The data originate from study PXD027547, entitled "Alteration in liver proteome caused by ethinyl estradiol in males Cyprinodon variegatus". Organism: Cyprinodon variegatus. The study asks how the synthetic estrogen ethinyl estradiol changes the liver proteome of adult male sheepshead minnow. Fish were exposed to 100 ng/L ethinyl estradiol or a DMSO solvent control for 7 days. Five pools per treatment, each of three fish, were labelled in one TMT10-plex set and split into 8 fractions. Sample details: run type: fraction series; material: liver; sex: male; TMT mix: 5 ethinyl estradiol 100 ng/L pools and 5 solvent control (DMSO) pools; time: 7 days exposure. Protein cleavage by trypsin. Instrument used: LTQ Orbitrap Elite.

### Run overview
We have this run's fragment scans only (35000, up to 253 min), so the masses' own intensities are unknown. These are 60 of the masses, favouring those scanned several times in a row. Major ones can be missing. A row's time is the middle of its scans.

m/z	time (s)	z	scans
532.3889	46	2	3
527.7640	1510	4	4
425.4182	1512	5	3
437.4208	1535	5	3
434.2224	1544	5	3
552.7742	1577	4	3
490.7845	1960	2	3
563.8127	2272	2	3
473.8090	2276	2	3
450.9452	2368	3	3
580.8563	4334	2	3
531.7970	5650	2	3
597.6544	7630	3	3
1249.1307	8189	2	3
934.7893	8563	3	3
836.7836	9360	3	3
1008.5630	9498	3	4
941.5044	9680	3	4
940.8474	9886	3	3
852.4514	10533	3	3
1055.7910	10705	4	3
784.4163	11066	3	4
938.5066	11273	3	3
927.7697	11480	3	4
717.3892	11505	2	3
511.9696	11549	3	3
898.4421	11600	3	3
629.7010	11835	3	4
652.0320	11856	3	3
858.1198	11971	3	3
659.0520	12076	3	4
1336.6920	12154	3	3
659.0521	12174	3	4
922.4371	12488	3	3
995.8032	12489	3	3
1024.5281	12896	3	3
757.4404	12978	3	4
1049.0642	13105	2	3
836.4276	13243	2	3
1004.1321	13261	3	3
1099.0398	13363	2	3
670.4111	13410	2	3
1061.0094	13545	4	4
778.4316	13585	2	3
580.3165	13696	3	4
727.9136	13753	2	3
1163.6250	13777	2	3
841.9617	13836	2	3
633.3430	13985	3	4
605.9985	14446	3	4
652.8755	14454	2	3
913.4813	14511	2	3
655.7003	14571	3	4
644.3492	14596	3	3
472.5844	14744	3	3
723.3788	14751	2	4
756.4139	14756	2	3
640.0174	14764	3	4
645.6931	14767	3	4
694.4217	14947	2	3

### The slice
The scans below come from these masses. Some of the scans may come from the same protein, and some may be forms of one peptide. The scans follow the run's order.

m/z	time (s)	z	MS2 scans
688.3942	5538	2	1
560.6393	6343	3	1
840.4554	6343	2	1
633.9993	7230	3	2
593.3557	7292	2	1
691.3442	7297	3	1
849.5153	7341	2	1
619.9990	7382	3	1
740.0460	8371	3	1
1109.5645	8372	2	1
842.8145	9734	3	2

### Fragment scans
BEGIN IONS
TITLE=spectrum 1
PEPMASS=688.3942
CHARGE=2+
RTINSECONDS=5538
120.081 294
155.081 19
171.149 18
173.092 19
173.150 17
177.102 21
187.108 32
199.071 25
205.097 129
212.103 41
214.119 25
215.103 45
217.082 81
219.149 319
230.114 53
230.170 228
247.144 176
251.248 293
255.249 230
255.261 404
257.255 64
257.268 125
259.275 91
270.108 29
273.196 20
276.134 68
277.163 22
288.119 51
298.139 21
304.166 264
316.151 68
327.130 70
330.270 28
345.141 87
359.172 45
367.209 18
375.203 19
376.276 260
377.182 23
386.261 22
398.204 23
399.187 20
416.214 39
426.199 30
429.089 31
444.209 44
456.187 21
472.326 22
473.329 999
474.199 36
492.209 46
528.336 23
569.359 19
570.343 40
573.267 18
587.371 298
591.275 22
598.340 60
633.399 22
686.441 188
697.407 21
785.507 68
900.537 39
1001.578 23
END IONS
Ranked matches:
  VFGATDVVNPK[TMT6plex]: 0.99
Protein: Alcohol dehydrogenase 1-like (A0A3Q2GMJ4)
Fragment ions: {"376.276": "y1", "473.329": "y2", "587.371": "y3", "686.441": "y4", "785.507": "y5", "900.537": "y6", "1001.578": "y7", "247.144": "b2", "304.166": "b3", "375.203": "b4", "591.275": "b6", "569.359": "y3-18", "570.343": "y3-17", "573.267": "b6-18", "219.149": "a2", "155.081": "int AT-18", "173.092": "int AT", "177.102": "int FG-28", "187.108": "int DV-28", "199.071": "int TD-18", "205.097": "int FG", "212.103": "int NP", "214.119": "int VN", "215.103": "int DV", "217.082": "int TD", "230.114": "int GAT", "270.108": "int ATD-18", "276.134": "int FGA", "288.119": "int ATD", "298.139": "int TDV-18", "316.151": "int TDV", "345.141": "int GATD", "377.182": "int FGAT", "120.081": "imm(F)", "230.170": "cleaved tag"}

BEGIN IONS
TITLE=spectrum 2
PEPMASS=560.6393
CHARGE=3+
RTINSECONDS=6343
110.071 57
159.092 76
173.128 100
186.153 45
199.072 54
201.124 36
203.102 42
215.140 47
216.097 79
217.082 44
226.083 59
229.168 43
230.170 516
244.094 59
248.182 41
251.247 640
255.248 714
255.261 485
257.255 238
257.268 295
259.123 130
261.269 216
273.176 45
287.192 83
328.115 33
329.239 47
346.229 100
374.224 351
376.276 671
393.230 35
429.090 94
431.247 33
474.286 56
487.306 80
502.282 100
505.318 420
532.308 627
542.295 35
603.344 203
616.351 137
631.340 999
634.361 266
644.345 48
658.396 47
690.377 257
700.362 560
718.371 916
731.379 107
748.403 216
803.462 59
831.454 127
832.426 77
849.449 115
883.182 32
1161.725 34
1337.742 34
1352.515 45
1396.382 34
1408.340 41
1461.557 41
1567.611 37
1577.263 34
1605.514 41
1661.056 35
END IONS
Ranked matches:
  [TMT6plex]-GSWASLTNEEK[TMT6plex]: 0.99
Protein: Cytochrome c oxidase subunit 4 (A0A3Q2EFQ3)
Fragment ions: {"376.276": "y1", "505.318": "y2", "634.361": "y3", "748.403": "y4", "849.449": "y5", "287.192": "b1", "374.224": "b2", "631.340": "b4", "718.371": "b5", "831.454": "b6", "487.306": "y2-18", "616.351": "y3-18", "731.379": "y4-17", "832.426": "y5-17", "542.295": "b3-18", "700.362": "b5-18", "346.229": "a2", "532.308": "a3", "603.344": "a4", "690.377": "a5", "803.462": "a6", "173.128": "int SL-28", "201.124": "int SL", "215.140": "int LT", "216.097": "int TN", "226.083": "int NE-18", "244.094": "int NE", "159.092": "imm(W)", "230.170": "cleaved tag"}

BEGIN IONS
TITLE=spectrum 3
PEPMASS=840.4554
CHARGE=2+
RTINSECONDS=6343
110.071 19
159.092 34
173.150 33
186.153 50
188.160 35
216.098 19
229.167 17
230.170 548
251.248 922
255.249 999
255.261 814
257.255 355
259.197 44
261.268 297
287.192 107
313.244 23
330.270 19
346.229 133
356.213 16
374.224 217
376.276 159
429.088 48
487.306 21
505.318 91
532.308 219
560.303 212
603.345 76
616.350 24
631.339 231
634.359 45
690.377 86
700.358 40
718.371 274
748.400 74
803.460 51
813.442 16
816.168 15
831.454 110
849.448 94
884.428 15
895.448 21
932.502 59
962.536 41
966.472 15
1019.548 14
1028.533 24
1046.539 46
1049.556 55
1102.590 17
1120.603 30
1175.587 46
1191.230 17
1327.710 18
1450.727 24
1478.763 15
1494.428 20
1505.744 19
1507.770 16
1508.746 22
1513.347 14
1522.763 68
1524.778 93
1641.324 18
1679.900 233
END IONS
The same neutral mass as scan 2, in a different charge state and at about the same time. Shared peaks include that scan's b4, b5, b6, y1, y2, y3, y4 and y5.
Ranked matches:
  [TMT6plex]-GSWASLTNEEK[TMT6plex]: 0.99
Protein: Cytochrome c oxidase subunit 4 (A0A3Q2EFQ3)
Fragment ions: {"376.276": "y1", "505.318": "y2", "634.359": "y3", "748.400": "y4", "849.448": "y5", "962.536": "y6", "1049.556": "y7", "1120.603": "y8", "287.192": "b1", "374.224": "b2", "560.303": "b3", "631.339": "b4", "718.371": "b5", "831.454": "b6", "932.502": "b7", "1046.539": "b8", "1175.587": "b9", "487.306": "y2-18", "616.350": "y3-18", "1102.590": "y8-18", "356.213": "b2-18", "700.358": "b5-18", "813.442": "b6-18", "1028.533": "b8-18", "259.197": "a1", "346.229": "a2", "532.308": "a3", "603.345": "a4", "690.377": "a5", "803.460": "a6", "1679.900": "p", "159.092": "imm(W)", "230.170": "cleaved tag"}

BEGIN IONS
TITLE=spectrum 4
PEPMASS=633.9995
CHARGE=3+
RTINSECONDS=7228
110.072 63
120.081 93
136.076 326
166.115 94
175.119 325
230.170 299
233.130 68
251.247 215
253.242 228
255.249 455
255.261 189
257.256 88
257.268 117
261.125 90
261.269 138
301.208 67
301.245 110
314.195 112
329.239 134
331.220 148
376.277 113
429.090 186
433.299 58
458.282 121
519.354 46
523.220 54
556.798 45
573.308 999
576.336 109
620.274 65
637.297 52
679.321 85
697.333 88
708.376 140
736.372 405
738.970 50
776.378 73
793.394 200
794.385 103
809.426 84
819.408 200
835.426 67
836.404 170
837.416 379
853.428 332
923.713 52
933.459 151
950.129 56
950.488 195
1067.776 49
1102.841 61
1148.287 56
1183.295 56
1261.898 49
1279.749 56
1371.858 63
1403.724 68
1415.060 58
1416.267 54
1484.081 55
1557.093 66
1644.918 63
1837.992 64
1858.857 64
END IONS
Ranked matches:
  [TMT6plex]-VEDYTLPPYFDRR: 0.99
Protein: Cytochrome c oxidase subunit 4 (A0A3Q2EFQ3)
Fragment ions: {"175.119": "y1", "331.220": "y2", "166.115": "y2^2", "853.428": "y6", "329.239": "b1", "458.282": "b2", "573.308": "b3", "736.372": "b4", "837.416": "b5", "314.195": "y2-17", "835.426": "y6-18", "836.404": "y6-17", "933.459": "y7-17", "819.408": "b5-18", "301.245": "a1", "708.376": "a4", "809.426": "a5", "950.488": "p^2", "233.130": "int PY-28", "261.125": "int PY", "523.220": "int PYFD", "620.274": "int PPYFD", "679.321": "int PYFDR", "120.081": "imm(F)", "136.076": "imm(Y)", "230.170": "cleaved tag"}

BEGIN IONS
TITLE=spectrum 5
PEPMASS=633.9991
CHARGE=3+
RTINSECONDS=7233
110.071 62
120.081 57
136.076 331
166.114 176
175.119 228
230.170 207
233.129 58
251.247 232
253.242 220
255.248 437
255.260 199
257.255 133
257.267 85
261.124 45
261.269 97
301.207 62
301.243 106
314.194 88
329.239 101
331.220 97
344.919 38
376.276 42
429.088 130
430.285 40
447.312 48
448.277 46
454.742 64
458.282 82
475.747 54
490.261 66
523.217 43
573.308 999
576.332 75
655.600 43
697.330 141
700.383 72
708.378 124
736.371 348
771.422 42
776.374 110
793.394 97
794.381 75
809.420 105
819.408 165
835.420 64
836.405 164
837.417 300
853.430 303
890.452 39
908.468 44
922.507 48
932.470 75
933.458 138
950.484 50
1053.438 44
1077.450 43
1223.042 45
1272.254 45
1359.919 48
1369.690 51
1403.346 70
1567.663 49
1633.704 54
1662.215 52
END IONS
Same precursor as scan 4 and at about the same time. Recurring here: scan 4's b2, b3, b4, b5, y1, y2, y2^2 and y6.
Ranked matches:
  [TMT6plex]-VEDYTLPPYFDRR: 0.99
Protein: Cytochrome c oxidase subunit 4 (A0A3Q2EFQ3)
Fragment ions: {"175.119": "y1", "331.220": "y2", "166.114": "y2^2", "853.430": "y6", "950.484": "y7", "475.747": "y7^2", "329.239": "b1", "458.282": "b2", "573.308": "b3", "736.371": "b4", "837.417": "b5", "314.194": "y2-17", "835.420": "y6-18", "836.405": "y6-17", "932.470": "y7-18", "933.458": "y7-17", "819.408": "b5-18", "301.243": "a1", "430.285": "a2", "708.378": "a4", "809.420": "a5", "233.129": "int PY-28", "261.124": "int PY", "523.217": "int PYFD", "776.374": "int PPYFDR", "120.081": "imm(F)", "136.076": "imm(Y)", "230.170": "cleaved tag"}

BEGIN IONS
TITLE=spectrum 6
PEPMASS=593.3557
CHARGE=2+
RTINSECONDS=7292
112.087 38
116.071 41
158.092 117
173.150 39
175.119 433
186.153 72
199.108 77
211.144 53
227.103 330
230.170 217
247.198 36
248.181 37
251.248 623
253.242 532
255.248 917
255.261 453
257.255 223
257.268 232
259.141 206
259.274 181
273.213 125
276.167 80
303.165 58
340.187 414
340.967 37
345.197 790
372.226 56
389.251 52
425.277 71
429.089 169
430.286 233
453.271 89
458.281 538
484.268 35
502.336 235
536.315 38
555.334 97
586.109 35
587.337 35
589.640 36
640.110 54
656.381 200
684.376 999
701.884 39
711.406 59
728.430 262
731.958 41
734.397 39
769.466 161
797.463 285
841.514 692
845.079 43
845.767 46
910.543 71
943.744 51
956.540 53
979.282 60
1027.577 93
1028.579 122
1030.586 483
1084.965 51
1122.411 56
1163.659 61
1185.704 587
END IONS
Ranked matches:
  [TMT6plex]-DLPELLTR: 0.99
Protein: Programmed cell death 6-interacting protein (A0A3Q2CKJ8)
Fragment ions: {"175.119": "y1", "276.167": "y2", "389.251": "y3", "502.336": "y4", "728.430": "y6", "841.514": "y7", "345.197": "b1", "458.281": "b2", "555.334": "b3", "684.376": "b4", "797.463": "b5", "910.543": "b6", "158.092": "y1-17", "259.141": "y2-17", "372.226": "y3-17", "711.406": "y6-17", "430.286": "a2", "656.381": "a4", "769.466": "a5", "1185.704": "p", "199.108": "int PE-28", "211.144": "int LP", "227.103": "int PE", "340.187": "int LPE", "453.271": "int LPEL", "112.087": "imm(R-17)", "230.170": "cleaved tag"}

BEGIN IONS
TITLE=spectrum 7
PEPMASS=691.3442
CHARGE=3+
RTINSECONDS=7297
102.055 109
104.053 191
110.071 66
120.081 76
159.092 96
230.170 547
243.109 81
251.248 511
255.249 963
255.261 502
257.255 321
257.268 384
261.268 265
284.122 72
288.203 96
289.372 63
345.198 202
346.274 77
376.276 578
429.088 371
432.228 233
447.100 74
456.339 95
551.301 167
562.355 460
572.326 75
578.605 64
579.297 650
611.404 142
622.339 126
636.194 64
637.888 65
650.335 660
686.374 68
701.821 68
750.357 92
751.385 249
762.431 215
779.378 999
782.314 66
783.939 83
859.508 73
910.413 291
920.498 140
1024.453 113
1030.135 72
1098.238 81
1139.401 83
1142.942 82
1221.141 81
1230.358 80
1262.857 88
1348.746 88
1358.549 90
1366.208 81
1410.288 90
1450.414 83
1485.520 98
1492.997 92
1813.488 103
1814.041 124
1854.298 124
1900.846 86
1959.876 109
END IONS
Ranked matches:
  [TMT6plex]-DSFAEMNQGTAEWK[TMT6plex]: 0.99
Protein: Cytochrome c oxidase subunit 4 (A0A3Q2EFQ3)
Fragment ions: {"376.276": "y1", "562.355": "y2", "762.431": "y4", "920.498": "y6", "345.198": "b1", "432.228": "b2", "579.297": "b3", "650.335": "b4", "779.378": "b5", "910.413": "b6", "1024.453": "b7", "551.301": "a3", "622.339": "a4", "751.385": "a5", "243.109": "int NQ", "102.055": "imm(E)", "104.053": "imm(M)", "120.081": "imm(F)", "159.092": "imm(W)", "230.170": "cleaved tag"}

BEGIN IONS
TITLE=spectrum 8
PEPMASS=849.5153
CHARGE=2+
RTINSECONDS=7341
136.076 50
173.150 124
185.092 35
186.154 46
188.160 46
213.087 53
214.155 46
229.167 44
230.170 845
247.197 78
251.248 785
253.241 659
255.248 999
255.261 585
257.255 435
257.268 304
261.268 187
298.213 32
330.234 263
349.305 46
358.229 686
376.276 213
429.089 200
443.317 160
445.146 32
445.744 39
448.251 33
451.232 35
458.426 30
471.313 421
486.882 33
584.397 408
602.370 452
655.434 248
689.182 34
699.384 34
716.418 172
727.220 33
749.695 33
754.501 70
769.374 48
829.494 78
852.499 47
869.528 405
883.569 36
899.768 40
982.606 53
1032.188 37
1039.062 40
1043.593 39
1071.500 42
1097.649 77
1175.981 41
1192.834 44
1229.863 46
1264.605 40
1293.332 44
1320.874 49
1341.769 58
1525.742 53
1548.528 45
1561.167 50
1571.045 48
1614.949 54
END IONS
Ranked matches:
  [TMT6plex]-QIIAVDINPEK[TMT6plex]: 0.99
Protein: Alcohol dehydrogenase 1-like (A0A3Q2GMJ4)
Fragment ions: {"376.276": "y1", "602.370": "y3", "716.418": "y4", "829.494": "y5", "1043.593": "y7", "358.229": "b1", "471.313": "b2", "584.397": "b3", "655.434": "b4", "754.501": "b5", "869.528": "b6", "982.606": "b7", "699.384": "y4-17", "852.499": "b6-17", "330.234": "a1", "443.317": "a2", "298.213": "int IIA", "230.170": "cleaved tag"}

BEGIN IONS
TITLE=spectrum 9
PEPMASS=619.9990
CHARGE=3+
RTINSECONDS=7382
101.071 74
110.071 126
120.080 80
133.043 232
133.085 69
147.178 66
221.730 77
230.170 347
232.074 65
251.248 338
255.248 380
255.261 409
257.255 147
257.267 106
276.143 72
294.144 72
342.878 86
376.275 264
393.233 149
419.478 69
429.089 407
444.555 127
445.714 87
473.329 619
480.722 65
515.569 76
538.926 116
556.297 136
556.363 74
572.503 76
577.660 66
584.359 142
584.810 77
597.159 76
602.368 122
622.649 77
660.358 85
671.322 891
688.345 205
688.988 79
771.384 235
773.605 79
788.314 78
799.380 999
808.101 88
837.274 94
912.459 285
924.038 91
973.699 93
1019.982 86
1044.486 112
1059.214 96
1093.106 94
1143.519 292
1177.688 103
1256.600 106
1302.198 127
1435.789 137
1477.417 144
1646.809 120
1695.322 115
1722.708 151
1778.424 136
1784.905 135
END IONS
Ranked matches:
  [TMT6plex]-YYDQLC[Carbamidomethyl]AIEPK[TMT6plex]: 0.99
Protein: Programmed cell death 6-interacting protein (A0A3Q2CKJ8)
Fragment ions: {"376.275": "y1", "473.329": "y2", "602.368": "y3", "393.233": "b1", "556.297": "b2", "671.322": "b3", "799.380": "b4", "912.459": "b5", "1143.519": "b7", "1256.600": "b8", "584.359": "y3-18", "771.384": "a4", "101.071": "imm(Q)", "133.043": "imm(C(cam))", "230.170": "cleaved tag"}

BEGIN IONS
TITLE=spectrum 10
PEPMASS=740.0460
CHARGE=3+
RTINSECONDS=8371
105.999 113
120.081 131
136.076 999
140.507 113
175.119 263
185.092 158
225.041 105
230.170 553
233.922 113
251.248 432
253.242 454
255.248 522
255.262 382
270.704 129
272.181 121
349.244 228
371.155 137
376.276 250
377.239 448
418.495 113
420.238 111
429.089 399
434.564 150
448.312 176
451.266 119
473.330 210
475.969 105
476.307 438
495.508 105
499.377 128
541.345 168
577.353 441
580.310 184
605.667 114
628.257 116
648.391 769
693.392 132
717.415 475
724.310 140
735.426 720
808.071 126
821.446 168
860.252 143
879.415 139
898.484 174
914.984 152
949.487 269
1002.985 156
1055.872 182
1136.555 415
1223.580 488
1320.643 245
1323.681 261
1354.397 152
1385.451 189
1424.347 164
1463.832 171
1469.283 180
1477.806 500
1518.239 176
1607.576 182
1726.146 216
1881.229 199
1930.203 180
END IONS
Ranked matches:
  [TMT6plex]-FVTASYPSGEEQLEYLR: 0.99
Protein: Programmed cell death 6-interacting protein (A0A3Q2CKJ8)
Fragment ions: {"175.119": "y1", "451.266": "y3", "580.310": "y4", "693.392": "y5", "821.446": "y6", "1136.555": "y9", "1223.580": "y10", "1320.643": "y11", "377.239": "b1", "476.307": "b2", "577.353": "b3", "648.391": "b4", "735.426": "b5", "898.484": "b6", "717.415": "b5-18", "349.244": "a1", "448.312": "a2", "185.092": "int PS", "371.155": "int PSGE", "628.257": "int PSGEEQ", "120.081": "imm(F)", "136.076": "imm(Y)", "230.170": "cleaved tag"}

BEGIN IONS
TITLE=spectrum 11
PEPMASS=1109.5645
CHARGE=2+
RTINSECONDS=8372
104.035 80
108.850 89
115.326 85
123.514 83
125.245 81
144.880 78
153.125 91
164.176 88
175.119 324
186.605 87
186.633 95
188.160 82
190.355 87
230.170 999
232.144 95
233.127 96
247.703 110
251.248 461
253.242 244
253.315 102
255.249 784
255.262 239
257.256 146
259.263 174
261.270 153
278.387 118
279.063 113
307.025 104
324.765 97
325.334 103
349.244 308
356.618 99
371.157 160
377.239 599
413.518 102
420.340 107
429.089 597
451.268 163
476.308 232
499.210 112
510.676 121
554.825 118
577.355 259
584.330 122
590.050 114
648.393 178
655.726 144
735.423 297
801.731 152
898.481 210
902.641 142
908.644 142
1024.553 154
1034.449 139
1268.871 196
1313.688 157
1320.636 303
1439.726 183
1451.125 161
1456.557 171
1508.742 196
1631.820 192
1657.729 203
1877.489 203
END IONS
Same neutral mass as scan 10, in a different charge state and at about the same time. Recurring here: scan 10's b2, b3, b4, b5, b6, y1, y3 and y11.
Ranked matches:
  [TMT6plex]-FVTASYPSGEEQLEYLR: 0.99
Protein: Programmed cell death 6-interacting protein (A0A3Q2CKJ8)
Fragment ions: {"175.119": "y1", "451.268": "y3", "1320.636": "y11", "377.239": "b1", "476.308": "b2", "577.355": "b3", "648.393": "b4", "735.423": "b5", "898.481": "b6", "349.244": "a1", "371.157": "int PSGE", "230.170": "cleaved tag"}

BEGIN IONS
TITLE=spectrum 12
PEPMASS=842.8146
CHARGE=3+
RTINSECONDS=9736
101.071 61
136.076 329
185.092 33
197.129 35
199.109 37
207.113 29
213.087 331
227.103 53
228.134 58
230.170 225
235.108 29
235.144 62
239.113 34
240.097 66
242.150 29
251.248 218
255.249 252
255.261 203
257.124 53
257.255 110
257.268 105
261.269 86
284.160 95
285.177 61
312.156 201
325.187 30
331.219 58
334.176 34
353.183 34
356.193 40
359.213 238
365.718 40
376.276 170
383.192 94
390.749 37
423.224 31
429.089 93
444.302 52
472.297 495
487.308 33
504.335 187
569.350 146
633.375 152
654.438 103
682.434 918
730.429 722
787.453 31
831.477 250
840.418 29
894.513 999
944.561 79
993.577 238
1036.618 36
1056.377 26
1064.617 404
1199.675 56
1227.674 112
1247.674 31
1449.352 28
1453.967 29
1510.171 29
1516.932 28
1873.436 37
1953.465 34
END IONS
Ranked matches:
  [TMT6plex]-EIPLPDVAYVQQLTPEQK[TMT6plex]: 0.99
Protein: Cytochrome c oxidase subunit 4 (A0A3Q2EFQ3)
Fragment ions: {"376.276": "y1", "504.335": "y2", "633.375": "y3", "730.429": "y4", "365.718": "y4^2", "831.477": "y5", "944.561": "y6", "359.213": "b1", "472.297": "b2", "569.350": "b3", "682.434": "b4", "894.513": "b6", "993.577": "b7", "1064.617": "b8", "1227.674": "b9", "487.308": "y2-17", "331.219": "a1", "444.302": "a2", "654.438": "a4", "1036.618": "a8", "185.092": "int PD-28", "199.109": "int TP", "207.113": "int AY-28", "213.087": "int PD", "227.103": "int PE", "228.134": "int VQ", "235.108": "int AY", "242.150": "int QL", "257.124": "int QQ", "312.156": "int PDV", "334.176": "int VAY", "356.193": "int VQQ", "383.192": "int PDVA", "423.224": "int PLPD", "101.071": "imm(Q)", "136.076": "imm(Y)", "230.170": "cleaved tag"}

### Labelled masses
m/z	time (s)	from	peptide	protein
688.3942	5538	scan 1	VFGATDVVNPK[TMT6plex]	Alcohol dehydrogenase 1-like (A0A3Q2GMJ4)
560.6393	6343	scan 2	[TMT6plex]-GSWASLTNEEK[TMT6plex]	Cytochrome c oxidase subunit 4 (A0A3Q2EFQ3)
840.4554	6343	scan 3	[TMT6plex]-GSWASLTNEEK[TMT6plex]	Cytochrome c oxidase subunit 4 (A0A3Q2EFQ3)
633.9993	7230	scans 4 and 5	[TMT6plex]-VEDYTLPPYFDRR	Cytochrome c oxidase subunit 4 (A0A3Q2EFQ3)
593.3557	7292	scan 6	[TMT6plex]-DLPELLTR	Programmed cell death 6-interacting protein (A0A3Q2CKJ8)
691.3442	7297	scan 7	[TMT6plex]-DSFAEMNQGTAEWK[TMT6plex]	Cytochrome c oxidase subunit 4 (A0A3Q2EFQ3)
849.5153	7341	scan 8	[TMT6plex]-QIIAVDINPEK[TMT6plex]	Alcohol dehydrogenase 1-like (A0A3Q2GMJ4)
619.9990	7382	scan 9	[TMT6plex]-YYDQLC[Carbamidomethyl]AIEPK[TMT6plex]	Programmed cell death 6-interacting protein (A0A3Q2CKJ8)
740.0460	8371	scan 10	[TMT6plex]-FVTASYPSGEEQLEYLR	Programmed cell death 6-interacting protein (A0A3Q2CKJ8)
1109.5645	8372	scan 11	[TMT6plex]-FVTASYPSGEEQLEYLR	Programmed cell death 6-interacting protein (A0A3Q2CKJ8)
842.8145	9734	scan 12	[TMT6plex]-EIPLPDVAYVQQLTPEQK[TMT6plex]	Cytochrome c oxidase subunit 4 (A0A3Q2EFQ3)

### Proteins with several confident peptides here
- Scans 1 and 8: 2 peptides of Alcohol dehydrogenase 1-like (A0A3Q2GMJ4). These scans cover residues 219-229 and 235-245 of its 348 residues.
- Scans 2, 3, 4, 5, 7 and 12: 4 peptides of Cytochrome c oxidase subunit 4 (A0A3Q2EFQ3). These scans cover residues 30-60, 68-78 and 88-101 of its 169 residues.
- Scans 6, 9, 10 and 11: 3 peptides of Programmed cell death 6-interacting protein (A0A3Q2CKJ8). These scans cover residues 24-40, 70-80 and 438-445 of its 875 residues.